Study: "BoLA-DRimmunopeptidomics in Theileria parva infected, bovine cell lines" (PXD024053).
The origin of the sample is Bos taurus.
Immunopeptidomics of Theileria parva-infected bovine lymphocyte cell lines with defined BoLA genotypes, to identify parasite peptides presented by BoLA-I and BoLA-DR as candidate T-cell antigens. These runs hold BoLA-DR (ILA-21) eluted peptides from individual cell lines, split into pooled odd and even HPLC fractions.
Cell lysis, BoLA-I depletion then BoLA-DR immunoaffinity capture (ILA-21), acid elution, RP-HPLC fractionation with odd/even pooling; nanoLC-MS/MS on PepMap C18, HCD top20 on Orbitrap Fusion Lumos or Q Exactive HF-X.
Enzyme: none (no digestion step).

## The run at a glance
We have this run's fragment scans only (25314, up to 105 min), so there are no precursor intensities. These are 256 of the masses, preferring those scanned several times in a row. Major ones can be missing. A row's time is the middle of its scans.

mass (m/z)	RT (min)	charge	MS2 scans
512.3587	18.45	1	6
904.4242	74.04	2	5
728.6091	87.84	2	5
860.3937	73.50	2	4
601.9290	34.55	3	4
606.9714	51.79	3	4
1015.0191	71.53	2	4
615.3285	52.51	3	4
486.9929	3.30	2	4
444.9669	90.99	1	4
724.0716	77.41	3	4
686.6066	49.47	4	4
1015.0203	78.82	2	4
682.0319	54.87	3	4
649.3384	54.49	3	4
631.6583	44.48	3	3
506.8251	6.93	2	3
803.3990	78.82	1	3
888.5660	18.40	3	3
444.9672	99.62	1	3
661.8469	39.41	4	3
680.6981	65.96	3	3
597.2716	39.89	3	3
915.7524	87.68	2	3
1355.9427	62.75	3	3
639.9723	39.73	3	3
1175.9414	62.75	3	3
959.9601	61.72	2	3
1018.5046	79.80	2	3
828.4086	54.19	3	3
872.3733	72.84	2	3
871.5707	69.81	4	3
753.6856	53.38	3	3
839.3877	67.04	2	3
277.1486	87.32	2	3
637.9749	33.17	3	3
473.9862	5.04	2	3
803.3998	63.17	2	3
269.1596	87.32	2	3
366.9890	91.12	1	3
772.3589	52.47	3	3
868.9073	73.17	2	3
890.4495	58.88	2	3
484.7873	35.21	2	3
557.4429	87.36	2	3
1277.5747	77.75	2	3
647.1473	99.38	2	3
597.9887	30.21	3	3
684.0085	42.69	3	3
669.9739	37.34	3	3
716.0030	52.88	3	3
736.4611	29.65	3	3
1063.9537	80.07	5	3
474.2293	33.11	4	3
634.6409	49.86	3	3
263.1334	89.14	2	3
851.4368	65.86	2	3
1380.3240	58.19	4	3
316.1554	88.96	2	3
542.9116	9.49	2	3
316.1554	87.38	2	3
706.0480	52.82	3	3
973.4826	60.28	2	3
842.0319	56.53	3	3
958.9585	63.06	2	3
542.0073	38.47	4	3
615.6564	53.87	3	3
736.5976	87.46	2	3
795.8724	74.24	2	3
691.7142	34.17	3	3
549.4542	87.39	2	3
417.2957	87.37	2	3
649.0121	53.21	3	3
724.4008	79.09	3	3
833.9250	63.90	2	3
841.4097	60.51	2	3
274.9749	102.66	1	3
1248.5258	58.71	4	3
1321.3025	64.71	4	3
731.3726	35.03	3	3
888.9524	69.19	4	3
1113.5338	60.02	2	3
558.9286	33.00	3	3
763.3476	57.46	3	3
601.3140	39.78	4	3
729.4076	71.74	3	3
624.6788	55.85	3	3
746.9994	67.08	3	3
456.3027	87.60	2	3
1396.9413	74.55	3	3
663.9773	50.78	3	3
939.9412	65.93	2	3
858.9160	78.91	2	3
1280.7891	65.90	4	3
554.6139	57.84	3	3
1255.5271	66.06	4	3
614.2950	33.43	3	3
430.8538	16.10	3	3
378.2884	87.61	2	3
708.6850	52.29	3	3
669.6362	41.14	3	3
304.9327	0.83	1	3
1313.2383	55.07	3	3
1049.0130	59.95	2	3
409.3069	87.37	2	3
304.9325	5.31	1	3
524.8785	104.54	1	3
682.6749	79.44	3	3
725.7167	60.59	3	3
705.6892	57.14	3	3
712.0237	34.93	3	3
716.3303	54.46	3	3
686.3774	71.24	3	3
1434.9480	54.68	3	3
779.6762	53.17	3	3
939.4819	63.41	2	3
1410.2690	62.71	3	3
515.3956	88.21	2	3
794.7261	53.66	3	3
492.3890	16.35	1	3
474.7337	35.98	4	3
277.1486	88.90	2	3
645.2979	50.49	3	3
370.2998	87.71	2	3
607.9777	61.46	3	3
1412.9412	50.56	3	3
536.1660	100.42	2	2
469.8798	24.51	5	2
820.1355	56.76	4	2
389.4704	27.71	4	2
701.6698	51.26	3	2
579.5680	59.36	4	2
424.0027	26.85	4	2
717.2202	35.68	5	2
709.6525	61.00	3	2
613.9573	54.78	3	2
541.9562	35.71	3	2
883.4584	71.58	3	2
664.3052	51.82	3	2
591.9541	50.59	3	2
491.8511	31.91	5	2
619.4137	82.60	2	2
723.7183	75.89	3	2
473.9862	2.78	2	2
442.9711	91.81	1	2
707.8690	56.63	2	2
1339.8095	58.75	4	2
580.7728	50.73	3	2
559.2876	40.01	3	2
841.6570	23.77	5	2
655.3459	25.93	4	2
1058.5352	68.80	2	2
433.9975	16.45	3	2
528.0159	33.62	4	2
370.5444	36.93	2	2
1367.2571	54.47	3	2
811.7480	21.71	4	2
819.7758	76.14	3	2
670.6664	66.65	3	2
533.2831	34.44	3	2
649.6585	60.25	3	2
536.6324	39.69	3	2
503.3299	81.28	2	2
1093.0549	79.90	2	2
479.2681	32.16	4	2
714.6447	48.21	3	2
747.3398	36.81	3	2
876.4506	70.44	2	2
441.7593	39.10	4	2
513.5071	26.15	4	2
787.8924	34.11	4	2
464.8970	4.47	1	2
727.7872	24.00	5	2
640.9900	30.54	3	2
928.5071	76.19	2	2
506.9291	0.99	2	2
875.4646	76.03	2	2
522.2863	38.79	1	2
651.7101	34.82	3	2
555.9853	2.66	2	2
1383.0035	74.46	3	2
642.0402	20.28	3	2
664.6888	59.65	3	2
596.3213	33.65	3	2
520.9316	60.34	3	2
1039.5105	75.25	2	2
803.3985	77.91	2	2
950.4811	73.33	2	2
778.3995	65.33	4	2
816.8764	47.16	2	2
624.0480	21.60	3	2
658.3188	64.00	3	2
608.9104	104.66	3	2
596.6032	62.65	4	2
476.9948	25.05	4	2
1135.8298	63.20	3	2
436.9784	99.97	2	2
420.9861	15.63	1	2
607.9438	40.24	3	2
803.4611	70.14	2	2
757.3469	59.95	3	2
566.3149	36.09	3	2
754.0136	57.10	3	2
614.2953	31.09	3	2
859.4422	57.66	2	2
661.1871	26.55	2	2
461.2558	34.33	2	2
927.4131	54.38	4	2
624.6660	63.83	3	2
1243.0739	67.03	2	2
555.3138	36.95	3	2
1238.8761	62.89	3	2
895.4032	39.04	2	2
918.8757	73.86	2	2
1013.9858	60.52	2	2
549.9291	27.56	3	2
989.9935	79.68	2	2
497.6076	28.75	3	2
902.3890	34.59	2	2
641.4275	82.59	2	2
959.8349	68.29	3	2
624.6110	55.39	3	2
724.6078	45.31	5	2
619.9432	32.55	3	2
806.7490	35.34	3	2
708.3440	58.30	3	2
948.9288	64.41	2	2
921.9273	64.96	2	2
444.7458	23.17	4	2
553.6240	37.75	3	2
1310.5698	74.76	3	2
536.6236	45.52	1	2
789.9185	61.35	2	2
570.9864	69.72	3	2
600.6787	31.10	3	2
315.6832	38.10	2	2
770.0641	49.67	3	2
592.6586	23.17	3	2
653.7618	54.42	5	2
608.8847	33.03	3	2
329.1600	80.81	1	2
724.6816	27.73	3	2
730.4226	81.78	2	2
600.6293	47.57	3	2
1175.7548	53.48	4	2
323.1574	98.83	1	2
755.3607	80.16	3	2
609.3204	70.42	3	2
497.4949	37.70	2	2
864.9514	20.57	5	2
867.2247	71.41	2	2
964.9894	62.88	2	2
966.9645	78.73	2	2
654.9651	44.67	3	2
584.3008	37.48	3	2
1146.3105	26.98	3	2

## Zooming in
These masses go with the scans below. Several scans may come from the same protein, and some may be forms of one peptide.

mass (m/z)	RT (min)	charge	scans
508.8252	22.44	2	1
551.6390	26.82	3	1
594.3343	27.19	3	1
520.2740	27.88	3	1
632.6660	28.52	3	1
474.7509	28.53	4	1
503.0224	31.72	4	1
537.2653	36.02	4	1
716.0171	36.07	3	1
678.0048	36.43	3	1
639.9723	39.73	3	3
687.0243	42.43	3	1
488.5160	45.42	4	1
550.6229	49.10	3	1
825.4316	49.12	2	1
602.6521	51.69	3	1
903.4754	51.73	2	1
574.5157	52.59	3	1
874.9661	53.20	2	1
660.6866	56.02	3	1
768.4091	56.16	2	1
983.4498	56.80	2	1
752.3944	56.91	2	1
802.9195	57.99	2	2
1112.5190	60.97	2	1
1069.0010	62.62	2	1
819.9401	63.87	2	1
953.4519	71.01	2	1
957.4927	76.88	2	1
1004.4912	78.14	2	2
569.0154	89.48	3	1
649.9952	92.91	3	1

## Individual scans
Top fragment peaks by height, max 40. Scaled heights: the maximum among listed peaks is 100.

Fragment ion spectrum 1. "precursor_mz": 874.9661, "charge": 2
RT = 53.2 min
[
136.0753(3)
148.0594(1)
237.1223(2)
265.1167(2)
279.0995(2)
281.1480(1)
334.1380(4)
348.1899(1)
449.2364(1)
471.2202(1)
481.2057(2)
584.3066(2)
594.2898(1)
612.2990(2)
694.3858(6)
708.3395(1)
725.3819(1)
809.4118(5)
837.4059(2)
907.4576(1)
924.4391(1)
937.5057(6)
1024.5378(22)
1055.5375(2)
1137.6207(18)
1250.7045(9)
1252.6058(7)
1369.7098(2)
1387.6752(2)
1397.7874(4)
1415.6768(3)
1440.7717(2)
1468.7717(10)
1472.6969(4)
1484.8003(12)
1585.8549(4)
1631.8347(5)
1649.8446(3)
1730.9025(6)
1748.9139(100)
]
Interpretation: YTSFLLSKDGRTVYV
Match confidence: 99%
From: Semaphorin-4B (SEMA4B, F1MYZ4)
Matched peaks: p = 1748.9139 | y(9) = 1024.5378 | y(10) = 1137.6207 | y(13) = 1484.8003 | b(13) = 1468.7717 | y(11) = 1250.7045 | y(6) = 694.3858 | y(8) = 937.5057 | y(7) = 809.4118 | b(14) = 1631.8347 | y(14) = 1585.8549 | b(3)-18 = 334.1380 | immonium Y = 136.0753 | b(4)-18 = 481.2057 | a(13) = 1440.7717 | b(12) = 1369.7098 | b(5) = 612.2990 | a(5) = 584.3066 | a(2) = 237.1223 | b(9) = 1055.5375 | b(2) = 265.1167 | TSFL internal = 449.2364 | y(2) = 281.1480 | SFL internal = 348.1899 | b(5)-18 = 594.2898 | b(6) = 725.3819
Probable second peptide in the scan: SSTYRLESTLNYGME [z=2] - y(1) = 148.0594 | y(2) = 279.0995 | b(7) = 837.4059 | b(8) = 924.4391 | b(11) = 1252.6058 | b(12) = 1415.6768 | b(13) = 1472.6969

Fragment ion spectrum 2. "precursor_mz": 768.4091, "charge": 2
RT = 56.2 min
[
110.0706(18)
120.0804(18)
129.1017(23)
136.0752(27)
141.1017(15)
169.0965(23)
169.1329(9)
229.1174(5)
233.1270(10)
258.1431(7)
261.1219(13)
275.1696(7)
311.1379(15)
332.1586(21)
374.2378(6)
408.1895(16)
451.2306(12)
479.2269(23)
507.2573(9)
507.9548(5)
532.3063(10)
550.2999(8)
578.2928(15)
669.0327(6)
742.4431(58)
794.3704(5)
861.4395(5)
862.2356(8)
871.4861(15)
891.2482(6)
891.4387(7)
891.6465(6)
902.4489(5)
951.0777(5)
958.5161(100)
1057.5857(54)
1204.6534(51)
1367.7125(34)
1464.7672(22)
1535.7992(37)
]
Interpretation: APYFVSEPLSAVQK
Match confidence: 99%
From: Cell adhesion molecule-related/down-regulated by oncogenes (CDON, E1BHG3)
Matched peaks: y(9) = 958.5161 | y(7) = 742.4431 | y(10) = 1057.5857 | y(11) = 1204.6534 | p = 1535.7992 | y(12) = 1367.7125 | immonium Y = 136.0752 | y(1)-18 = 129.1017 | b(4) = 479.2269 | b(2) = 169.0965 | y(13) = 1464.7672 | b(3) = 332.1586 | immonium F = 120.0804 | PYF internal = 408.1895 | y(8) = 871.4861 | b(5) = 578.2928 | YF internal = 311.1379 | a(2) = 141.1017 | PY internal = 261.1219 | a(4) = 451.2306 | PY-28 internal = 233.1270 | y(5) = 532.3063 | PYFV internal = 507.2573 | a(5) = 550.2999 | y(2)-17 = 258.1431 | y(2) = 275.1696 | y(3) = 374.2378 | b(7) = 794.3704

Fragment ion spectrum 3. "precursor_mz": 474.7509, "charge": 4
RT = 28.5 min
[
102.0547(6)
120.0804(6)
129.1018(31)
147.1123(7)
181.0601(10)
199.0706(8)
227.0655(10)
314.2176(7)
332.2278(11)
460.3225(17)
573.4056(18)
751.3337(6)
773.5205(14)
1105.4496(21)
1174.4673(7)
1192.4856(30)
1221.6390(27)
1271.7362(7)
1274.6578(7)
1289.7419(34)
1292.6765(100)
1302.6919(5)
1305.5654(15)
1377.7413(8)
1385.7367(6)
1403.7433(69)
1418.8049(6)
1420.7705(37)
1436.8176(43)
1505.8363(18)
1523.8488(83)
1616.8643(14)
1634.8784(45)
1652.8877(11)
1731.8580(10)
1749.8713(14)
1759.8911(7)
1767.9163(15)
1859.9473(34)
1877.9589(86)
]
Interpretation: QDESFTRGSDSLIKGKK
Match confidence: 99%
From: Prohibitin-2 (PHB2, Q2HJ97)
Matched peaks: y(14) = 1523.8488 | y(15)-18 = 1634.8784 | y(13) = 1436.8176 | y(12) = 1289.7419 | y(1)-18 = 129.1018 | b(11)-18 = 1192.4856 | b(10)-18 = 1105.4496 | y(5) = 573.4056 | y(14)-18 = 1505.8363 | y(4) = 460.3225 | b(12)-18 = 1305.5654 | y(16) = 1767.9163 | y(7) = 773.5205 | b(16) = 1749.8713 | y(15) = 1652.8877 | y(3) = 332.2278 | b(16)-18 = 1731.8580 | b(2)-17 = 227.0655 | y(12)-18 = 1271.7362 | y(1) = 147.1123 | y(3)-18 = 314.2176 | immonium E = 102.0547 | y(13)-18 = 1418.8049 | immonium F = 120.0804

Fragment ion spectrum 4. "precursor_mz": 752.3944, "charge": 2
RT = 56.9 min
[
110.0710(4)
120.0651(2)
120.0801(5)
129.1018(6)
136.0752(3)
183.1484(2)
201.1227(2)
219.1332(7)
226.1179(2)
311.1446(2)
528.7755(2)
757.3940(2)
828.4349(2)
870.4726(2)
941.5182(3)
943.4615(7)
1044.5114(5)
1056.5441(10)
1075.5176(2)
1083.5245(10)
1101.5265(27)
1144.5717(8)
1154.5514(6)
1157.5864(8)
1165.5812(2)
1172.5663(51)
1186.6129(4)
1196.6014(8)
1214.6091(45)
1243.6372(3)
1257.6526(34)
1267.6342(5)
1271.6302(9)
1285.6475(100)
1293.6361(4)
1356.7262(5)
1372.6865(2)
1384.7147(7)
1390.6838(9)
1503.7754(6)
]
Interpretation: IPQFRIDADTGAVT
Match confidence: 99%
From: Cadherin EGF LAG seven-pass G-type receptor 2 (CELSR2, G3MXZ5)
Matched peaks: b(12) = 1285.6475 | b(11) = 1214.6091 | a(12) = 1257.6526 | b(9) = 1056.5441 | y(13) = 1390.6838 | b(11)-18 = 1196.6014 | b(10) = 1157.5864 | y(2) = 219.1332 | b(13) = 1384.7147 | p = 1503.7754 | b(12)-18 = 1267.6342 | immonium F = 120.0801 | a(13) = 1356.7262 | a(11) = 1186.6129 | y(12) = 1293.6361 | b(8) = 941.5182 | y(13)-18 = 1372.6865 | b(7) = 870.4726 | PQ internal = 226.1179 | b(9)^2 = 528.7755 | PQFRID internal = 757.3940 | y(11) = 1165.5812 | y(2)-18 = 201.1227 | y(1) = 120.0651 | a(2) = 183.1484

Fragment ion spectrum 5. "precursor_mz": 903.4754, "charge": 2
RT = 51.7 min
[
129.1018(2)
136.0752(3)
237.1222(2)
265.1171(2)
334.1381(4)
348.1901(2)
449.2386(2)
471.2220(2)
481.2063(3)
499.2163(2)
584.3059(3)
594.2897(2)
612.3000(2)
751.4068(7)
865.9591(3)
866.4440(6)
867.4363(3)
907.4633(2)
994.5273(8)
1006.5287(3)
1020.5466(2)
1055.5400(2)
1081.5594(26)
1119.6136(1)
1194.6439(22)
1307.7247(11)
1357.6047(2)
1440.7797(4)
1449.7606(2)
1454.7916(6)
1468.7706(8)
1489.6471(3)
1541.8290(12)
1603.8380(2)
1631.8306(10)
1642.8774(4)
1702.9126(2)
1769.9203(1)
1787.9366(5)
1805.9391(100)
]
Relative to scan 1, the neutral mass is about 57.02 Da heavier. Recurring here: scan 1's b(2), b(5), b(9), b(13) and b(14). Shifted by that mass: scan 1's y(6) to 751.4068 (y(7) here), y(8) to 994.5273 (y(9) here), y(9) to 1081.5594 (y(10) here), y(10) to 1194.6439 (y(11) here), y(11) to 1307.7247 (y(12) here).
Interpretation: YTSFLLSKDGRTVYVG
Match confidence: 99%
From: Semaphorin-4B (SEMA4B, F1MYZ4)
Matched peaks: p = 1805.9391 | y(10) = 1081.5594 | y(11) = 1194.6439 | y(14) = 1541.8290 | y(12) = 1307.7247 | b(14) = 1631.8306 | b(13) = 1468.7706 | y(9) = 994.5273 | y(7) = 751.4068 | y(13) = 1454.7916 | b(3)-18 = 334.1381 | y(15) = 1642.8774 | a(13) = 1440.7797 | b(4)-18 = 481.2063 | a(5) = 584.3059 | immonium Y = 136.0752 | b(15)^2 = 865.9591 | a(14) = 1603.8380 | b(5) = 612.3000 | b(2) = 265.1171 | b(4) = 499.2163 | b(9) = 1055.5400 | b(5)-18 = 594.2897 | a(2) = 237.1222 | a(4) = 471.2220 | SFL internal = 348.1901 | TSFL internal = 449.2386

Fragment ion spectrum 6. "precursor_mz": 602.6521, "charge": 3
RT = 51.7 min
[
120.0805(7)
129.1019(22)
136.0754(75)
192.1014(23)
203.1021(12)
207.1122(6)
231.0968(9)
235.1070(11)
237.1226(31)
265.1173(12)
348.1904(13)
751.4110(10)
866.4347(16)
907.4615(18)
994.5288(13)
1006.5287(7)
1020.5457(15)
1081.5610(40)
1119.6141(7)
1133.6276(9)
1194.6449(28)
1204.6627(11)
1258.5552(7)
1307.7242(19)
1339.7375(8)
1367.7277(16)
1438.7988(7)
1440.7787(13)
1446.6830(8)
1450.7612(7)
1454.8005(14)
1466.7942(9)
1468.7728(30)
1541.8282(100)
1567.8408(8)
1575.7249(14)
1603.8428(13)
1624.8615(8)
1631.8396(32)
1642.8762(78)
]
The same neutral mass as scan 5, at another charge and at about the same time. Recurring here: scan 5's y(7), y(9), y(10), y(11), y(12), y(13), y(14) and y(15).
Interpretation: YTSFLLSKDGRTVYVG
Match confidence: 99%
From: Semaphorin-4B (SEMA4B, F1MYZ4)
Matched peaks: y(14) = 1541.8282 | y(15) = 1642.8762 | immonium Y = 136.0754 | y(10) = 1081.5610 | b(14) = 1631.8396 | a(2) = 237.1226 | b(13) = 1468.7728 | y(11) = 1194.6449 | y(12) = 1307.7242 | y(8) = 866.4347 | y(13) = 1454.8005 | a(13) = 1440.7787 | SFL internal = 348.1904 | a(14) = 1603.8428 | y(9) = 994.5288 | b(2) = 265.1173 | SF internal = 235.1070 | y(7) = 751.4110 | y(15)-18 = 1624.8615 | immonium F = 120.0805 | b(13)-18 = 1450.7612 | SF-28 internal = 207.1122

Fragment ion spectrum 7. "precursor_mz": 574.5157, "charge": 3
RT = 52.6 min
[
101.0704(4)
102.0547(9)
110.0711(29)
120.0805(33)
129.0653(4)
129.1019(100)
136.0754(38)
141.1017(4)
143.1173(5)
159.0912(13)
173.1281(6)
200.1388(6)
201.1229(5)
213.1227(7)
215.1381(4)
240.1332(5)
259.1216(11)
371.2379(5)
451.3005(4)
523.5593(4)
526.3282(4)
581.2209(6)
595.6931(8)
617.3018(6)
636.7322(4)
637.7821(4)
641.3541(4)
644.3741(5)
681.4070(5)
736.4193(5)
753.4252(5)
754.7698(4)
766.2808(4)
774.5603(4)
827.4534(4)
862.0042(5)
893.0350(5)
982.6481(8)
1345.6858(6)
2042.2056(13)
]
Interpretation: unknown

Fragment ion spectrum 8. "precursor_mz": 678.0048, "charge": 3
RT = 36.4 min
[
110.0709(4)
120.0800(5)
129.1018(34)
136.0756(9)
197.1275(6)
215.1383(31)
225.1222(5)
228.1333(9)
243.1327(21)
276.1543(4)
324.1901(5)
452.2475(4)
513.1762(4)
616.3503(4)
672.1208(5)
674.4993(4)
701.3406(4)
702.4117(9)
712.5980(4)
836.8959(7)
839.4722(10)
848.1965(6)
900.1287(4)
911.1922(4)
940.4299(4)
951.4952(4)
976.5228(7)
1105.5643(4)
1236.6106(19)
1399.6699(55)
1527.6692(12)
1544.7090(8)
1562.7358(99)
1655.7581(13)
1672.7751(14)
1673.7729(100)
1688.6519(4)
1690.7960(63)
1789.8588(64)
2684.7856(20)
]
Interpretation: ELVQYYMEHHGQLKEK
Match confidence: 99%
From: Tyrosine-protein phosphatase non-receptor type (PTPN11, A0AAA9ST00)
Matched peaks: y(13)-17 = 1673.7729 | y(12) = 1562.7358 | y(14) = 1789.8588 | y(13) = 1690.7960 | y(11) = 1399.6699 | y(1)-18 = 129.1018 | a(2) = 215.1383 | b(2) = 243.1327 | y(10) = 1236.6106 | y(13)-18 = 1672.7751 | y(7) = 839.4722 | y(6) = 702.4117 | VQ internal = 228.1333 | immonium Y = 136.0756 | y(8) = 976.5228 | y(13)-18^2 = 836.8959 | b(3)-18 = 324.1901 | b(2)-18 = 225.1222 | b(4)-18 = 452.2475 | y(2) = 276.1543 | immonium H = 110.0709 | y(9) = 1105.5643

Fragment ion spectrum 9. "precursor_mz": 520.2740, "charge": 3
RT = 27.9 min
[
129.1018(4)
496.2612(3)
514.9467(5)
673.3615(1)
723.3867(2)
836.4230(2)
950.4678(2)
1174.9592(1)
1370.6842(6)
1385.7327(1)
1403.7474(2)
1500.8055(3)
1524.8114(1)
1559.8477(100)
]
Interpretation: TRTHINYGVRGDVA
Match confidence: 90%
From: Trifunctional enzyme subunit alpha, mitochondrial (O62828)
Matched peaks: b(12) = 1370.6842 | b(4) = 496.2612 | y(9) = 950.4678 | b(6) = 723.3867 | y(8) = 836.4230 | y(7) = 673.3615

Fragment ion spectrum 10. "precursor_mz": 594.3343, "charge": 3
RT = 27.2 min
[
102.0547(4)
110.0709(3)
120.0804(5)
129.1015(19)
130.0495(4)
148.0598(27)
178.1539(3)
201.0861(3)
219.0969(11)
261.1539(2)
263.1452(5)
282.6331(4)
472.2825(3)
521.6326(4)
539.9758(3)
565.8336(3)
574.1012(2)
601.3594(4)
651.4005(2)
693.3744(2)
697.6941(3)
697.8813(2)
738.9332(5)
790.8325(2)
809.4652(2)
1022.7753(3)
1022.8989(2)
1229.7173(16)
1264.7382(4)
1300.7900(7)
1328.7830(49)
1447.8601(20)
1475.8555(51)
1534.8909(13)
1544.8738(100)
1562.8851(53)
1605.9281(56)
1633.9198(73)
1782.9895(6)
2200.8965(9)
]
Interpretation: KKFRQARSQVVFSAE
Match confidence: 99%
From: Procollagen-lysine,2-oxoglutarate 5-dioxygenase 1 (PLOD1, O77588)
Matched peaks: b(13)-18 = 1544.8738 | b(14) = 1633.9198 | a(14) = 1605.9281 | b(13) = 1562.8851 | b(12) = 1475.8555 | b(11) = 1328.7830 | y(1) = 148.0598 | a(12) = 1447.8601 | b(2)^2 = 129.1015 | b(10) = 1229.7173 | a(13) = 1534.8909 | y(2) = 219.0969 | a(11) = 1300.7900 | immonium F = 120.0804 | y(1)-18 = 130.0495 | immonium E = 102.0547 | y(2)-18 = 201.0861 | b(9)^2 = 565.8336

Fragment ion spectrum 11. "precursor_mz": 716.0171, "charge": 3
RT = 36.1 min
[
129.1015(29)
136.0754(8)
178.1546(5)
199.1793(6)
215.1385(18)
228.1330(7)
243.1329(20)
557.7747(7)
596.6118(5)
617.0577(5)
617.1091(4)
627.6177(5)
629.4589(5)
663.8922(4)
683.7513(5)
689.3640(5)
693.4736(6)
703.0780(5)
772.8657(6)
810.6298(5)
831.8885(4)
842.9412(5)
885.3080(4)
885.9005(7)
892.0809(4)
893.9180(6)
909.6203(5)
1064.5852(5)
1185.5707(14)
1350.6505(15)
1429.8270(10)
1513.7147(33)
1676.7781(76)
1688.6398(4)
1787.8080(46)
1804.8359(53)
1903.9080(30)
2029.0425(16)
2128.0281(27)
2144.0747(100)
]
Relative to scan 8, the neutral mass is about 114.04 Da heavier. Shared peaks include that scan's b(2). Moved by the same mass: scan 8's y(10) to 1350.6505 (y(11) here), y(11) to 1513.7147 (y(12) here), y(12) to 1676.7781 (y(13) here), y(13) to 1804.8359 (y(14) here), y(14) to 1903.9080 (y(15) here).
Interpretation: ELVQYYMEHHGQLKEKN
Match confidence: 90%
From: Tyrosine-protein phosphatase non-receptor type (PTPN11, A0AAA9ST00)
Matched peaks: y(13) = 1676.7781 | y(14) = 1804.8359 | y(14)-17 = 1787.8080 | y(12) = 1513.7147 | y(15) = 1903.9080 | b(2) = 243.1329 | a(2) = 215.1385 | y(11) = 1350.6505 | immonium Y = 136.0754 | VQ internal = 228.1330 | y(14)-18^2 = 893.9180

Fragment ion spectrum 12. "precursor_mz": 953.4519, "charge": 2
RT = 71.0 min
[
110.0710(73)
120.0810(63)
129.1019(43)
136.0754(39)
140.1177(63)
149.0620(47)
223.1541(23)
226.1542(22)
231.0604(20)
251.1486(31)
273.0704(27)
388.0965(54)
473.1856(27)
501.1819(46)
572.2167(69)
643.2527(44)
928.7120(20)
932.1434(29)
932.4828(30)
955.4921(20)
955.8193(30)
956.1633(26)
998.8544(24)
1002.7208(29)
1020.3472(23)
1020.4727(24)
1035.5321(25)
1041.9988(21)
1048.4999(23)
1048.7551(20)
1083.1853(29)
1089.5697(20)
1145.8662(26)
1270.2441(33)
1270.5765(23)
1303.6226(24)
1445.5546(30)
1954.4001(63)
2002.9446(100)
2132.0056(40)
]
Interpretation: unknown

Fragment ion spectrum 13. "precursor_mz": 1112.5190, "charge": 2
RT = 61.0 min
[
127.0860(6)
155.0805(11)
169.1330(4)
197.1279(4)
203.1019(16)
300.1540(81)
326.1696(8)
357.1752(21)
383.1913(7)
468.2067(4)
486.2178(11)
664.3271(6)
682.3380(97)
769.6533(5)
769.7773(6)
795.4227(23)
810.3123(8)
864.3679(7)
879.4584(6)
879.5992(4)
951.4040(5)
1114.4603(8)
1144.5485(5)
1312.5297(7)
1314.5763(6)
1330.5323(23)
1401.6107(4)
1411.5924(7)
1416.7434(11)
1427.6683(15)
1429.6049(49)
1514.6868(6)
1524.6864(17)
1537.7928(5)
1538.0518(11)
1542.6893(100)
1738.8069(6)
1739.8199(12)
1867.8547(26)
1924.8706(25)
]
Interpretation: DPGESKSYSYSEVLPVEGPPS
Match confidence: 99%
From: RAB6A-GEF complex partner protein 2 (RGP1, Q2T9P3)
Matched peaks: b(14) = 1542.6893 | y(7) = 682.3380 | y(3) = 300.1540 | b(13) = 1429.6049 | b(17) = 1867.8547 | b(18) = 1924.8706 | y(8) = 795.4227 | b(12) = 1330.5323 | y(4) = 357.1752 | b(14)-18 = 1524.6864 | y(2) = 203.1019 | b(16) isotope = 1739.8199 | y(5) = 486.2178 | PG internal = 155.0805 | PVE internal = 326.1696 | b(10) = 1114.4603 | b(13)-18 = 1411.5924 | b(12)-18 = 1312.5297 | PVEG internal = 383.1913 | b(8) = 864.3679 | b(16) = 1738.8069 | y(7)-18 = 664.3271 | a(14) = 1514.6868 | PG-28 internal = 127.0860 | b(9) = 951.4040 | PV internal = 197.1279 | y(5)-18 = 468.2067 | a(13) = 1401.6107 | PV-28 internal = 169.1330

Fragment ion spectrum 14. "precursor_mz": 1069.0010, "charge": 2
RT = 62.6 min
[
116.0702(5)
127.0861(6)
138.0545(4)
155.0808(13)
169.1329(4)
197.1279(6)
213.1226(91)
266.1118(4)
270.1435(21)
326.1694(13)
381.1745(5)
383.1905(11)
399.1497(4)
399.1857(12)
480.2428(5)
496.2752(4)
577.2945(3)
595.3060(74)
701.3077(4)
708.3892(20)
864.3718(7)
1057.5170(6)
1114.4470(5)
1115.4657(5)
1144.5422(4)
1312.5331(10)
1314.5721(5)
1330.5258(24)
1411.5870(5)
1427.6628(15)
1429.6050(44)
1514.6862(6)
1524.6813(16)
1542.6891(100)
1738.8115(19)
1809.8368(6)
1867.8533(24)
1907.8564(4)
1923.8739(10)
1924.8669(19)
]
Against scan 13, the neutral mass is about 87.04 Da lighter. The peaks in common include scan 13's b(8), b(12), b(13), b(14), b(16), b(17) and b(18). Shifted by that mass: scan 13's y(2) to 116.0702 (y(1) here), y(3) to 213.1226 (y(2) here), y(4) to 270.1435 (y(3) here), y(5) to 399.1857 (y(4) here), y(7) to 595.3060 (y(6) here).
Interpretation: DPGESKSYSYSEVLPVEGPP
Match confidence: 99%
From: RAB6A-GEF complex partner protein 2 (RGP1, Q2T9P3)
Matched peaks: b(14) = 1542.6891 | y(2) = 213.1226 | y(6) = 595.3060 | b(13) = 1429.6050 | b(12) = 1330.5258 | b(17) = 1867.8533 | y(3) = 270.1435 | y(7) = 708.3892 | b(18) = 1924.8669 | b(16) = 1738.8115 | b(14)-18 = 1524.6813 | PVE internal = 326.1694 | PG internal = 155.0808 | y(4) = 399.1857 | PVEG internal = 383.1905 | b(12)-18 = 1312.5331 | b(8) = 864.3718 | PG-28 internal = 127.0861 | PV internal = 197.1279 | a(14) = 1514.6862 | b(13)-18 = 1411.5870 | y(5)-18 = 480.2428 | y(1) = 116.0702 | y(4)-18 = 381.1745 | b(18)-17 = 1907.8564 | b(4) = 399.1497 | PV-28 internal = 169.1329 | b(7) = 701.3077 | y(6)-18 = 577.2945

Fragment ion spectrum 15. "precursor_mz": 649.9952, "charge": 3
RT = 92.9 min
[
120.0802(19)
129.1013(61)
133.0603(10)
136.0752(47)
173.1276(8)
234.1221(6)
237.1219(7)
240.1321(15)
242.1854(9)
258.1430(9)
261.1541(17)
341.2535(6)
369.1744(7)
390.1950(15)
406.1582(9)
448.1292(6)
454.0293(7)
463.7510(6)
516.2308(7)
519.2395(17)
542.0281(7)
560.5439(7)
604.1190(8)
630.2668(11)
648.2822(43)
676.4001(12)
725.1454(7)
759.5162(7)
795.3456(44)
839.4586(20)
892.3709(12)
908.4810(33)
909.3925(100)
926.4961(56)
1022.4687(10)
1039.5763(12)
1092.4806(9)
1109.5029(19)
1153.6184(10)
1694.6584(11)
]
Interpretation: IKVAYTYSINFEEEKN
Match confidence: 98%
From: Transmembrane 9 superfamily member (TM9SF2, A0AAA9SD81)
Matched peaks: y(7) = 909.3925 | b(8) = 926.4961 | immonium Y = 136.0752 | y(6) = 795.3456 | y(5) = 648.2822 | b(8)-18 = 908.4810 | b(7) = 839.4586 | immonium F = 120.0802 | y(9) = 1109.5029 | y(2) = 261.1541 | y(4) = 519.2395 | y(3) = 390.1950 | EK-18 internal = 240.1321 | b(6) = 676.4001 | b(9) = 1039.5763 | y(7)-17 = 892.3709 | y(5)-18 = 630.2668 | y(8) = 1022.4687 | y(1) = 133.0603 | b(10) = 1153.6184 | y(9)-17 = 1092.4806 | b(2) = 242.1854 | FEE internal = 406.1582 | EK internal = 258.1430 | EEEK internal = 516.2308 | b(3) = 341.2535 | b(8)^2 = 463.7510

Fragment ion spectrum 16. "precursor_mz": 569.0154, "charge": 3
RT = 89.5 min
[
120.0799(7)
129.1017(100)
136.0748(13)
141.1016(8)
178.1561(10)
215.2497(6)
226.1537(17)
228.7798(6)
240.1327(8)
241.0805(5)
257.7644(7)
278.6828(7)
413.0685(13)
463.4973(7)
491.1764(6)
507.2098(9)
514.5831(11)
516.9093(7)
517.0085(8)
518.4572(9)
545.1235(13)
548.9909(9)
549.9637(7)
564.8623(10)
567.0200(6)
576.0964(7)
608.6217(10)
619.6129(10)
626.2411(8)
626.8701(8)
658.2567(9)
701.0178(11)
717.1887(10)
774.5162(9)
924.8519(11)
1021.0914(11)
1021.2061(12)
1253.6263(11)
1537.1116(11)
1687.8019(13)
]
Interpretation: unidentified

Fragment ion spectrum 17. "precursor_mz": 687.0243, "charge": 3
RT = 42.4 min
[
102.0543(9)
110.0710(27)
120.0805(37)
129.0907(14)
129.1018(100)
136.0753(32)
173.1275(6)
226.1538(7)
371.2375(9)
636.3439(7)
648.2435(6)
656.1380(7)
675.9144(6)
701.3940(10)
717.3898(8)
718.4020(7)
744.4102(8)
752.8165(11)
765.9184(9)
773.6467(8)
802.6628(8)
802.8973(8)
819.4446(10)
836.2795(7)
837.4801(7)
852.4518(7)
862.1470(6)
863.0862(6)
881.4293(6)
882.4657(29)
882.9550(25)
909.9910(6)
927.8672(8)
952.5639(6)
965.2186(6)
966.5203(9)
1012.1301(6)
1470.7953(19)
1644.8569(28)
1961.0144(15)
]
Interpretation: none found

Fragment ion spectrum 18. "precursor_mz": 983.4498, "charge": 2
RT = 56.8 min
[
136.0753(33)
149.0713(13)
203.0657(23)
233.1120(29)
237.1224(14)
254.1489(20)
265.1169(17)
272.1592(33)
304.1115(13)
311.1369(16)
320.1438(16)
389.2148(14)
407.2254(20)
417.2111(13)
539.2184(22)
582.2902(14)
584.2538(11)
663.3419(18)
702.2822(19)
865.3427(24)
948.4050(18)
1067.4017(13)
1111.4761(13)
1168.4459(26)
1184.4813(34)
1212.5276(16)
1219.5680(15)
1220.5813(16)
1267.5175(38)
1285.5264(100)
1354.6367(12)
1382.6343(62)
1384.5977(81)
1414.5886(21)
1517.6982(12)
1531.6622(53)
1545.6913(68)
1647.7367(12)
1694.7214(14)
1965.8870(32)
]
Interpretation: LGTYFVTGNHEYYTSDV
Match confidence: 99%
From: Transmembrane protein with metallophosphoesterase domain (TMPPE, A5PJK1)
Matched peaks: y(11) = 1285.5264 | y(12) = 1384.5977 | b(13) = 1545.6913 | b(12) = 1382.6343 | y(13) = 1531.6622 | y(11)-18 = 1267.5175 | y(10) = 1184.4813 | b(3) = 272.1592 | immonium Y = 136.0753 | p = 1965.8870 | y(2) = 233.1120 | SD internal = 203.0657 | b(3)-18 = 254.1489 | b(6)-18 = 663.3419 | TY internal = 265.1169 | y(3) = 320.1438 | YF internal = 311.1369 | b(11) isotope = 1220.5813 | b(11) = 1219.5680 | y(14) = 1694.7214 | TY-28 internal = 237.1224 | b(5) = 582.2902 | b(4)-18 = 417.2111 | TSD internal = 304.1115 | a(13) = 1517.6982 | a(12) = 1354.6367 | y(5) = 584.2538

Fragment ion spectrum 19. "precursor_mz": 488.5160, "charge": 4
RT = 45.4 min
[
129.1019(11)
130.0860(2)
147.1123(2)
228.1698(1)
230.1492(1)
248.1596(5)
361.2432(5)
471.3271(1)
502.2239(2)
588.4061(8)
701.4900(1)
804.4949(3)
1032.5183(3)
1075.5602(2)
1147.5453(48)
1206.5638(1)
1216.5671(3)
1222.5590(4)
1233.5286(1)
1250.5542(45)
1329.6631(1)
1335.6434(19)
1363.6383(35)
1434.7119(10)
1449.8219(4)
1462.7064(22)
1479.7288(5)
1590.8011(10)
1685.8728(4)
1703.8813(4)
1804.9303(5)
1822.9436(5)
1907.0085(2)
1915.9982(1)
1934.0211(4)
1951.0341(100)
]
Interpretation: SEREFRGLGDCLVKITK
Match confidence: 99%
From: ADP/ATP translocase 3 (SLC25A6, P32007)
Matched peaks: p = 1951.0341 | b(10) = 1147.5453 | b(11) = 1250.5542 | b(12) = 1363.6383 | b(13) = 1462.7064 | a(12) = 1335.6434 | y(1)-18 = 129.1019 | b(14) = 1590.8011 | a(13) = 1434.7119 | y(5) = 588.4061 | b(16) = 1804.9303 | y(3) = 361.2432 | y(2) = 248.1596 | y(13) = 1449.8219 | a(11) = 1222.5590 | b(15)-18 = 1685.8728 | b(15) = 1703.8813 | y(7) = 804.4949 | b(9) = 1032.5183 | y(1) = 147.1123 | b(4) = 502.2239 | y(1)-17 = 130.0860 | b(11)-17 = 1233.5286 | y(6) = 701.4900 | y(2)-18 = 230.1492 | y(4)-18 = 471.3271 | VK internal = 228.1698

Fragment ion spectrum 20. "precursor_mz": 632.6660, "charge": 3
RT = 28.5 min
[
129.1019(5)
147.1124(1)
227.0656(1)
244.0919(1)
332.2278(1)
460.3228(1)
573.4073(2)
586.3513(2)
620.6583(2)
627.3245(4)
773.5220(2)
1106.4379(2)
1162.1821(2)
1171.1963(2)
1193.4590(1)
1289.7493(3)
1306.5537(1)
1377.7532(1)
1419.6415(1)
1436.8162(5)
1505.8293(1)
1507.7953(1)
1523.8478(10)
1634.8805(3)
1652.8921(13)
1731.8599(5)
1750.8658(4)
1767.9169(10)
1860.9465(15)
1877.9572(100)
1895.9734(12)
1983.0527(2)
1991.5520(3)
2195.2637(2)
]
Same neutral mass as scan 3, in a different charge state and at about the same time. Shared peaks include scan 3's y(4), y(5), y(7), y(12), y(13), y(14), y(15) and y(16).
Interpretation: QDESFTRGSDSLIKGKK
Match confidence: 99%
From: Prohibitin-2 (PHB2, Q2HJ97)
Matched peaks: y(15) = 1652.8921 | p = 1895.9734 | y(14) = 1523.8478 | y(16) = 1767.9169 | y(1)-18 = 129.1019 | y(13) = 1436.8162 | b(16)-18 = 1731.8599 | y(12) = 1289.7493 | y(15)-18 = 1634.8805 | y(7) = 773.5220 | b(10)-17 = 1106.4379 | y(5) = 573.4073 | y(4) = 460.3228 | y(3) = 332.2278 | b(12)-17 = 1306.5537 | b(11)-17 = 1193.4590 | b(2)-17 = 227.0656 | b(2) = 244.0919 | y(14)-18 = 1505.8293 | b(13)-17 = 1419.6415 | y(1) = 147.1124

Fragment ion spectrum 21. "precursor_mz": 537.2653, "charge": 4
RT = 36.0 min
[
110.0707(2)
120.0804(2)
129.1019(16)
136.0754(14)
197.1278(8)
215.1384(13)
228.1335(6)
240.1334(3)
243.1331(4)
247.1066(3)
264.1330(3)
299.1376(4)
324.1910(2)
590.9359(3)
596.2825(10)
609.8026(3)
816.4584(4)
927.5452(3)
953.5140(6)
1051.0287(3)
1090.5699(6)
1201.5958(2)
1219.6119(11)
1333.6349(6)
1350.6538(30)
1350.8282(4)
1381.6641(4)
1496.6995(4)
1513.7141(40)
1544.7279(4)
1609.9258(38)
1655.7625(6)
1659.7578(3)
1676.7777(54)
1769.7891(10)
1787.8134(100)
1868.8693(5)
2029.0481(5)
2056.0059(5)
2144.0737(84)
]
The same neutral mass as scan 11, in a different charge state and at about the same time. Shared peaks include scan 11's b(2), y(11), y(12) and y(13).
Interpretation: ELVQYYMEHHGQLKEKN
Match confidence: 99%
From: Tyrosine-protein phosphatase non-receptor type (PTPN11, A0AAA9ST00)
Matched peaks: y(14)-17 = 1787.8134 | y(13) = 1676.7777 | y(12) = 1513.7141 | y(11) = 1350.6538 | immonium Y = 136.0754 | a(2) = 215.1384 | y(10) = 1219.6119 | VQ internal = 228.1335 | y(11)-17 = 1333.6349 | y(9) = 1090.5699 | y(8) = 953.5140 | b(15)-17 = 1868.8693 | b(2) = 243.1331 | y(7) = 816.4584 | y(12)-17 = 1496.6995 | y(13)-17 = 1659.7578 | y(10)-18 = 1201.5958 | b(3)-18 = 324.1910 | immonium H = 110.0707

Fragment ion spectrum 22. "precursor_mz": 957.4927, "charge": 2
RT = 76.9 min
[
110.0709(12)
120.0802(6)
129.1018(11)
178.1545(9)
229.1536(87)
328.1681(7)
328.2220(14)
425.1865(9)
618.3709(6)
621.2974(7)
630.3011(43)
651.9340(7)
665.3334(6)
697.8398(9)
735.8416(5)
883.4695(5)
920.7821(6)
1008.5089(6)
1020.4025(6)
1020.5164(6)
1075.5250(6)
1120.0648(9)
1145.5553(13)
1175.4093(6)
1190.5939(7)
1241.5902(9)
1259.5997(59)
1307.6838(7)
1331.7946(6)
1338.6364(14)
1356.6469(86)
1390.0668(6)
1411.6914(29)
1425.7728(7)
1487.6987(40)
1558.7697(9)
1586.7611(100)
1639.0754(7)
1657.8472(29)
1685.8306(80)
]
Interpretation: EQGLFRGIEDNPMVVPL
Match confidence: 90%
From: Valine--tRNA ligase (VARS1, E1BLV6)
Matched peaks: b(14) = 1586.7611 | y(2) = 229.1536 | b(12) = 1356.6469 | b(15) = 1685.8306 | b(11) = 1259.5997 | b(11)^2 = 630.3011 | b(13) = 1487.6987 | b(12)-18 = 1338.6364 | y(3) = 328.2220 | b(10) = 1145.5553 | b(11)-18 = 1241.5902 | a(14) = 1558.7697 | PMV internal = 328.1681 | b(11)-18^2 = 621.2974 | immonium F = 120.0802 | b(13)-17^2 = 735.8416 | b(8)-18 = 883.4695

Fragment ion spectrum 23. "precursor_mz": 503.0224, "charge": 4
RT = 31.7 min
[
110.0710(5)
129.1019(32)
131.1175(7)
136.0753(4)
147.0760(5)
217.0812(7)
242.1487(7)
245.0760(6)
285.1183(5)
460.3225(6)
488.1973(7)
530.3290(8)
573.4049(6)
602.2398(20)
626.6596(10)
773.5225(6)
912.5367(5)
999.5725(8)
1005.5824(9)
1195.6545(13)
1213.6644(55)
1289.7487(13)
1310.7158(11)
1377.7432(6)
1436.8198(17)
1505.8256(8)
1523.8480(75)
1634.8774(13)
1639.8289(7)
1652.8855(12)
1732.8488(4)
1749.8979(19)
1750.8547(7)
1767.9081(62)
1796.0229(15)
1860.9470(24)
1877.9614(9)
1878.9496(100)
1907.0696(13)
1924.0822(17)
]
Compared with scan 20, this peptide measures about 113.08 Da heavier. Recurring here: scan 20's y(4), y(5), y(7), y(12), y(13), y(14), y(15) and y(16).
Interpretation: LQDESFTRGSDSLIKGKK
Match confidence: 90%
From: Prohibitin-2 (PHB2, Q2HJ97)
Matched peaks: y(17)-17 = 1878.9496 | y(14) = 1523.8480 | y(16) = 1767.9081 | y(1)-18 = 129.1019 | y(16)-18 = 1749.8979 | y(13) = 1436.8198 | y(15)-18 = 1634.8774 | y(12) = 1289.7487 | y(15) = 1652.8855 | y(17)-18 = 1877.9614 | y(14)-18 = 1505.8256 | ES internal = 217.0812 | b(2) = 242.1487 | y(5) = 573.4049 | DE internal = 245.0760 | y(4) = 460.3225 | y(7) = 773.5225

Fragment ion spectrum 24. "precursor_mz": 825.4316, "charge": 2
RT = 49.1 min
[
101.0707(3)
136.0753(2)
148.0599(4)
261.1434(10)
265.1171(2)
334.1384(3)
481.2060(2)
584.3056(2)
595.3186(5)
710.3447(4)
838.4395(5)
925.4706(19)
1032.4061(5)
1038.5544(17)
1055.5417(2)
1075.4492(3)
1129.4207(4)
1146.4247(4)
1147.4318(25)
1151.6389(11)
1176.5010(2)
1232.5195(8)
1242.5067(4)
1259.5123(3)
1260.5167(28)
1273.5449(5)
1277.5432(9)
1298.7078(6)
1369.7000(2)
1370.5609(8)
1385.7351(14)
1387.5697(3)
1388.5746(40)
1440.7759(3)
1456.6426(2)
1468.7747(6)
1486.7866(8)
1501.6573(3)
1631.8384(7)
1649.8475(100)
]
Against scan 1, the neutral mass is about 99.07 Da lighter. Recurring here: that scan's b(2), b(9), b(12) and b(13). Shifted by that mass: that scan's y(6) to 595.3186 (y(5) here), y(7) to 710.3447 (y(6) here), y(8) to 838.4395 (y(7) here), y(9) to 925.4706 (y(8) here), y(10) to 1038.5544 (y(9) here).
Interpretation: YTSFLLSKDGRTVY
Match confidence: 99%
From: Semaphorin-4B (SEMA4B, F1MYZ4)
Matched peaks: p = 1649.8475 | y(8) = 925.4706 | y(9) = 1038.5544 | y(12) = 1385.7351 | y(10) = 1151.6389 | y(13) = 1486.7866 | y(11) = 1298.7078 | b(13) = 1468.7747 | y(7) = 838.4395 | y(5) = 595.3186 | y(6) = 710.3447 | b(3)-18 = 334.1384 | a(13) = 1440.7759 | b(9) = 1055.5417 | b(4)-18 = 481.2060 | b(2) = 265.1171 | immonium Y = 136.0753 | b(12) = 1369.7000

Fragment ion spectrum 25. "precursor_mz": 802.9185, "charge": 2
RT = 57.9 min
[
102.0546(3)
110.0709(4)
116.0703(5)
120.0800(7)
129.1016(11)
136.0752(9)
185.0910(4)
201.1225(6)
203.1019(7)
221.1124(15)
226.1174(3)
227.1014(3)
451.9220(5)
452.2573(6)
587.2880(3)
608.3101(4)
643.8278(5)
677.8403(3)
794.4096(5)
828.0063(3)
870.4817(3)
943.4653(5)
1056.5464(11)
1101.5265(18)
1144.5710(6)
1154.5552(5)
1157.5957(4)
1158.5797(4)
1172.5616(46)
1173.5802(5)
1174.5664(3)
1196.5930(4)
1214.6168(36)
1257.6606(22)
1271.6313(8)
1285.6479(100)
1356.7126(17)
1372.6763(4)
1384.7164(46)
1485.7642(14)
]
Compared with scan 4, this peptide measures about 101.05 Da heavier. The peaks in common include scan 4's b(7), b(9), b(10), b(11), b(12) and b(13). Shifted by that mass: scan 4's y(1) to 221.1124 (y(2) here).
Interpretation: IPQFRIDADTGAVTT
Match confidence: 99%
From: Cadherin EGF LAG seven-pass G-type receptor 2 (CELSR2, G3MXZ5)
Matched peaks: b(12) = 1285.6479 | b(13) = 1384.7164 | b(11) = 1214.6168 | a(12) = 1257.6606 | y(2) = 221.1124 | b(14) = 1485.7642 | b(9) = 1056.5464 | y(2)-18 = 203.1019 | immonium F = 120.0800 | VT internal = 201.1225 | p-17^2 = 794.4096 | b(11)-18 = 1196.5930 | b(10) = 1157.5957 | b(7) = 870.4817 | y(1)-18 = 102.0546 | PQ internal = 226.1174

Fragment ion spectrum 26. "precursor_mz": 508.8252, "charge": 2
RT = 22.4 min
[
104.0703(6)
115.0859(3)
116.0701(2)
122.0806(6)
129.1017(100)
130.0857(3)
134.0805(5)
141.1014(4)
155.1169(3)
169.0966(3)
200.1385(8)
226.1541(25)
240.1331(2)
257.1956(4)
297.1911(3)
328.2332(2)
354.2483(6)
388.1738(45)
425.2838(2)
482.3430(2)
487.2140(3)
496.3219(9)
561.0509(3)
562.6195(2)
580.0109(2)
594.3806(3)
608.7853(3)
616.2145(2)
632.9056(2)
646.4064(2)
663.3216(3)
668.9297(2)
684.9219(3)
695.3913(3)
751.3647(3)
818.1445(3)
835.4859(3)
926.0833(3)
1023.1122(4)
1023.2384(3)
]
Interpretation: none found

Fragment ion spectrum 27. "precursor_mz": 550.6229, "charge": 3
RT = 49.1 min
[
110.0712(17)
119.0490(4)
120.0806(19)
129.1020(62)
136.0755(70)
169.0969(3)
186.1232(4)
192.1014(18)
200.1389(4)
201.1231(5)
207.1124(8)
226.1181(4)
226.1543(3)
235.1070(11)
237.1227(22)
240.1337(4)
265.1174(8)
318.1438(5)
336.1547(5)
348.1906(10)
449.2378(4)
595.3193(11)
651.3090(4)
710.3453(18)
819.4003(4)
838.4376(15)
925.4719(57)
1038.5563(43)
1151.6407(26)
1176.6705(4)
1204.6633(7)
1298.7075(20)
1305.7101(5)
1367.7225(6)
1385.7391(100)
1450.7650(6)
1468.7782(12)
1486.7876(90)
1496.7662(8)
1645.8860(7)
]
Same neutral mass as scan 24, at another charge and at about the same time. The peaks in common include that scan's y(6), y(7), y(8), y(9), y(10), y(11), y(12) and y(13).
Interpretation: YTSFLLSKDGRTVY
Match confidence: 99%
From: Semaphorin-4B (SEMA4B, F1MYZ4)
Matched peaks: y(12) = 1385.7391 | y(13) = 1486.7876 | immonium Y = 136.0755 | y(8) = 925.4719 | y(9) = 1038.5563 | y(10) = 1151.6407 | a(2) = 237.1227 | y(11) = 1298.7075 | immonium F = 120.0806 | y(6) = 710.3453 | y(7) = 838.4376 | b(13) = 1468.7782 | SF internal = 235.1070 | y(5) = 595.3193 | SFL internal = 348.1906 | SF-28 internal = 207.1124 | b(2) = 265.1174 | b(13)-18 = 1450.7650 | y(12)-18 = 1367.7225 | TSF internal = 336.1547 | LS internal = 201.1231 | TSF-18 internal = 318.1438 | TSFL internal = 449.2378

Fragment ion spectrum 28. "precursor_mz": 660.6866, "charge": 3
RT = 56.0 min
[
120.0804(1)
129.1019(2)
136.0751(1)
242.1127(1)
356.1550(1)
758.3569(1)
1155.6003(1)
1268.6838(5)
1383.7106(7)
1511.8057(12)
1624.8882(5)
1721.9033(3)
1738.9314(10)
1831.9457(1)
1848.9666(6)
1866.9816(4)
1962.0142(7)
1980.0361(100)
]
Interpretation: (+42.01)-AQNLKDLAGRLPSGPRGMG
Match confidence: 90%
From: Prohibitin-2 (PHB2, Q2HJ97)
Matched peaks: p = 1980.0361 | y(15) = 1511.8057 | y(17) = 1738.9314 | y(14) = 1383.7106 | y(18)-18 = 1848.9666 | y(16) = 1624.8882 | y(13) = 1268.6838 | y(18) = 1866.9816 | y(17)-17 = 1721.9033 | b(3) = 356.1550 | y(8) = 758.3569 | y(12) = 1155.6003 | b(2) = 242.1127

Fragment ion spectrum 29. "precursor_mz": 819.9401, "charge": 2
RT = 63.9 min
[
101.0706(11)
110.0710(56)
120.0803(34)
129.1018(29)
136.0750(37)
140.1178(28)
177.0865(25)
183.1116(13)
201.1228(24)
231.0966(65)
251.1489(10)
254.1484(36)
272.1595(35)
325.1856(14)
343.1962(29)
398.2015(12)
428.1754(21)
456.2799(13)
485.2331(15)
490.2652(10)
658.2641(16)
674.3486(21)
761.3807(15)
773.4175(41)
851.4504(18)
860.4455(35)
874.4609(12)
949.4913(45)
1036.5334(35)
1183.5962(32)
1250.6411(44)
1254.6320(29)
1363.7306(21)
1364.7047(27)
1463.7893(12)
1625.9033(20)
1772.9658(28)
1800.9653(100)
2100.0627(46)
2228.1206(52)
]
Interpretation: LSALAFSPDGKYIVTG
Match confidence: 99%
From: WD repeat domain 62 (WDR62, A0AAA9S2T5)
Matched peaks: y(9) = 949.4913 | b(12) = 1250.6411 | b(15)-18^2 = 773.4175 | immonium Y = 136.0750 | b(3)-18 = 254.1484 | b(3) = 272.1595 | y(10) = 1036.5334 | immonium F = 120.0803 | y(11) = 1183.5962 | SALA internal = 343.1962 | y(12) = 1254.6320 | y(2) = 177.0865 | b(2) = 201.1228 | PDGKYI internal = 674.3486 | b(13) = 1363.7306 | b(5) = 456.2799 | b(2)-18 = 183.1116 | PDGK internal = 398.2015

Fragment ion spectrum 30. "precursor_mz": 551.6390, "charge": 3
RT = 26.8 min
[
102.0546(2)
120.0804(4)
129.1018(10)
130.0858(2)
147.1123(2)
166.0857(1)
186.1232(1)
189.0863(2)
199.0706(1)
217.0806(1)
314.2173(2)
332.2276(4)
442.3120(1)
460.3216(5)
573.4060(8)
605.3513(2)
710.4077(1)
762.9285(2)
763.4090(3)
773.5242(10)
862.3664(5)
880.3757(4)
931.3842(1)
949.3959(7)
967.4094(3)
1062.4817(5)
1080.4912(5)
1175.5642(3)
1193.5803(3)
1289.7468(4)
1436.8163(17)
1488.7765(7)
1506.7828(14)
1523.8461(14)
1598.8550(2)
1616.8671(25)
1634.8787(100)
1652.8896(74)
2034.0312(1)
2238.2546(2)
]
Against scan 3, this peptide measures about 243.08 Da lighter. The peaks in common include scan 3's y(1), y(3), y(4), y(5), y(7), y(12), y(13) and y(14). Moved by the same mass: scan 3's b(16) to 1506.7828 (b(14) here).
Interpretation: ESFTRGSDSLIKGKK
Match confidence: 99%
From: Prohibitin-2 (PHB2, Q2HJ97)
Matched peaks: p = 1652.8896 | y(13) = 1436.8163 | y(14) = 1523.8461 | b(14) = 1506.7828 | y(1)-18 = 129.1018 | y(7) = 773.5242 | y(5) = 573.4060 | b(14)-18 = 1488.7765 | b(9)-18 = 949.3959 | b(8)-18 = 862.3664 | b(10)-18 = 1062.4817 | y(4) = 460.3216 | b(10) = 1080.4912 | immonium F = 120.0804 | y(12) = 1289.7468 | b(8) = 880.3757 | y(3) = 332.2276 | b(9) = 967.4094 | b(11) = 1193.5803 | b(11)-18 = 1175.5642 | y(1) = 147.1123 | y(3)-18 = 314.2173 | a(1) = 102.0546 | a(2) = 189.0863 | y(1)-17 = 130.0858 | y(4)-18 = 442.3120 | b(2)-18 = 199.0706 | b(2) = 217.0806

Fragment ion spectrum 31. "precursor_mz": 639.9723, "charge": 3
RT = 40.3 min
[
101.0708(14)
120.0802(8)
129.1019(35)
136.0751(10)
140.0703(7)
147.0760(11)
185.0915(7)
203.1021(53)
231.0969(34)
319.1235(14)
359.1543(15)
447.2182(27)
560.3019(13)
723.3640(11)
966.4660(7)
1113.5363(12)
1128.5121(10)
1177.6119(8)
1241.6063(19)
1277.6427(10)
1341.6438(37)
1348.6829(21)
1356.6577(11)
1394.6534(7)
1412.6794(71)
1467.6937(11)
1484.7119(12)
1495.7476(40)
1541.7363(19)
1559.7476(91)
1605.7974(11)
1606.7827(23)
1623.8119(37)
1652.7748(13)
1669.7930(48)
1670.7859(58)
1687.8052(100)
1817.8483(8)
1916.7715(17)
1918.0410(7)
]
Interpretation: no confident match

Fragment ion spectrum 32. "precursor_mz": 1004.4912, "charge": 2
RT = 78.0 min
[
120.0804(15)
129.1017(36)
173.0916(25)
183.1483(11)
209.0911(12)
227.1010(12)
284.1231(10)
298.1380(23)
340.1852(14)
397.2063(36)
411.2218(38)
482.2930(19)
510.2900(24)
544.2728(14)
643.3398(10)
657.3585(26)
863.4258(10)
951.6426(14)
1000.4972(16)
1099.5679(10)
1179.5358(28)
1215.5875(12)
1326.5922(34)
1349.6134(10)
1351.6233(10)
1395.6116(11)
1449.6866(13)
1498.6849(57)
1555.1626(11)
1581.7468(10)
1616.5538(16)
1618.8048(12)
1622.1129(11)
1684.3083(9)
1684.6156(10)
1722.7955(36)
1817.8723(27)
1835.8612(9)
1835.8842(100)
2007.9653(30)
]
Interpretation: IPEAVFVEDVDSFMKQPG
Match confidence: 90%
From: Prefoldin subunit 3 (VBP1, Q2TBX2)
Matched peaks: b(16) = 1835.8842 | y(13) = 1498.6849 | b(4) = 411.2218 | PEAV internal = 397.2063 | p = 2007.9653 | b(16)-18 = 1817.8723 | b(6) = 657.3585 | y(2) = 173.0916 | b(5) = 510.2900 | PEA internal = 298.1380 | a(5) = 482.2930 | b(9) = 1000.4972 | immonium F = 120.0804 | b(3) = 340.1852 | PEAVF internal = 544.2728 | PE-18 internal = 209.0911 | PE internal = 227.1010 | a(2) = 183.1483 | y(12) = 1351.6233 | b(10) = 1099.5679 | y(3)-17 = 284.1231 | PEAVFV internal = 643.3398

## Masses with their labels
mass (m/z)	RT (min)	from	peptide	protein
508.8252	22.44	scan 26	no label	-
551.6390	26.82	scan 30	ESFTRGSDSLIKGKK	PHB2
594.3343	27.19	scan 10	KKFRQARSQVVFSAE	PLOD1
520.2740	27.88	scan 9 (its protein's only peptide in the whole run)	TRTHINYGVRGDVA	Trifunctional enzyme subunit alpha, mitochondrial (O62828) (rests on one peptide)
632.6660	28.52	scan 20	QDESFTRGSDSLIKGKK	PHB2
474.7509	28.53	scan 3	QDESFTRGSDSLIKGKK	PHB2
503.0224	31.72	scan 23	LQDESFTRGSDSLIKGKK	PHB2
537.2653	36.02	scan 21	ELVQYYMEHHGQLKEKN	PTPN11
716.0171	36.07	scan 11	ELVQYYMEHHGQLKEKN	PTPN11
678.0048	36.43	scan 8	ELVQYYMEHHGQLKEK	PTPN11
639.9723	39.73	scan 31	no label	-
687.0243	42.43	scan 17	no label	-
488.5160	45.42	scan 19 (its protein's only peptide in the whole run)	SEREFRGLGDCLVKITK	SLC25A6 (rests on one peptide)
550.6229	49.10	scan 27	YTSFLLSKDGRTVY	SEMA4B
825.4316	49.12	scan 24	YTSFLLSKDGRTVY	SEMA4B
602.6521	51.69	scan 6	YTSFLLSKDGRTVYVG	SEMA4B
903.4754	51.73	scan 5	YTSFLLSKDGRTVYVG	SEMA4B
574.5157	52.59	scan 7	no label	-
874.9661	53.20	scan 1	YTSFLLSKDGRTVYV	SEMA4B
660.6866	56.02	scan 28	(+42.01)-AQNLKDLAGRLPSGPRGMG	PHB2
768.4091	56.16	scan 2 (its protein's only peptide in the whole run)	APYFVSEPLSAVQK	CDON (rests on one peptide)
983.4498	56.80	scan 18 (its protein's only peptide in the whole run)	LGTYFVTGNHEYYTSDV	TMPPE (rests on one peptide)
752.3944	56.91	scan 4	IPQFRIDADTGAVT	CELSR2
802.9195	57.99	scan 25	IPQFRIDADTGAVTT	CELSR2
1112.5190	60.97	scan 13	DPGESKSYSYSEVLPVEGPPS	RGP1
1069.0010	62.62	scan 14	DPGESKSYSYSEVLPVEGPP	RGP1
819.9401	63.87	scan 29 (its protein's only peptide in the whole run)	LSALAFSPDGKYIVTG	WDR62 (rests on one peptide)
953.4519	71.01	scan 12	no label	-
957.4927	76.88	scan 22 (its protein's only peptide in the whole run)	EQGLFRGIEDNPMVVPL	VARS1 (rests on one peptide)
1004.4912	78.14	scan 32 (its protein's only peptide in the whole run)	IPEAVFVEDVDSFMKQPG	VBP1 (rests on one peptide)
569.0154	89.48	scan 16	no label	-
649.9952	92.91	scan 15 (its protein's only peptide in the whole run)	IKVAYTYSINFEEEKN	TM9SF2 (rests on one peptide)

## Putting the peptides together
- Scans 1, 5, 6, 24 and 27: 3 peptides of Semaphorin-4B (SEMA4B, F1MYZ4). These scans cover residues 66-81 of its 828 residues.
- Scans 3, 20, 23, 28 and 30: 4 peptides of Prohibitin-2 (PHB2, Q2HJ97). These scans cover residues 2-20 and 282-299 of its 299 residues.
- Scans 4 and 25: 2 peptides of Cadherin EGF LAG seven-pass G-type receptor 2 (CELSR2, G3MXZ5). These scans cover residues 752-766 of its 3013 residues.
- Scans 8, 11 and 21: 2 peptides of Tyrosine-protein phosphatase non-receptor type (PTPN11, A0AAA9ST00). These scans cover residues 81-97 of its 598 residues.
- Scans 13 and 14: 2 peptides of RAB6A-GEF complex partner protein 2 (RGP1, Q2T9P3). These scans cover residues 106-126 of its 394 residues.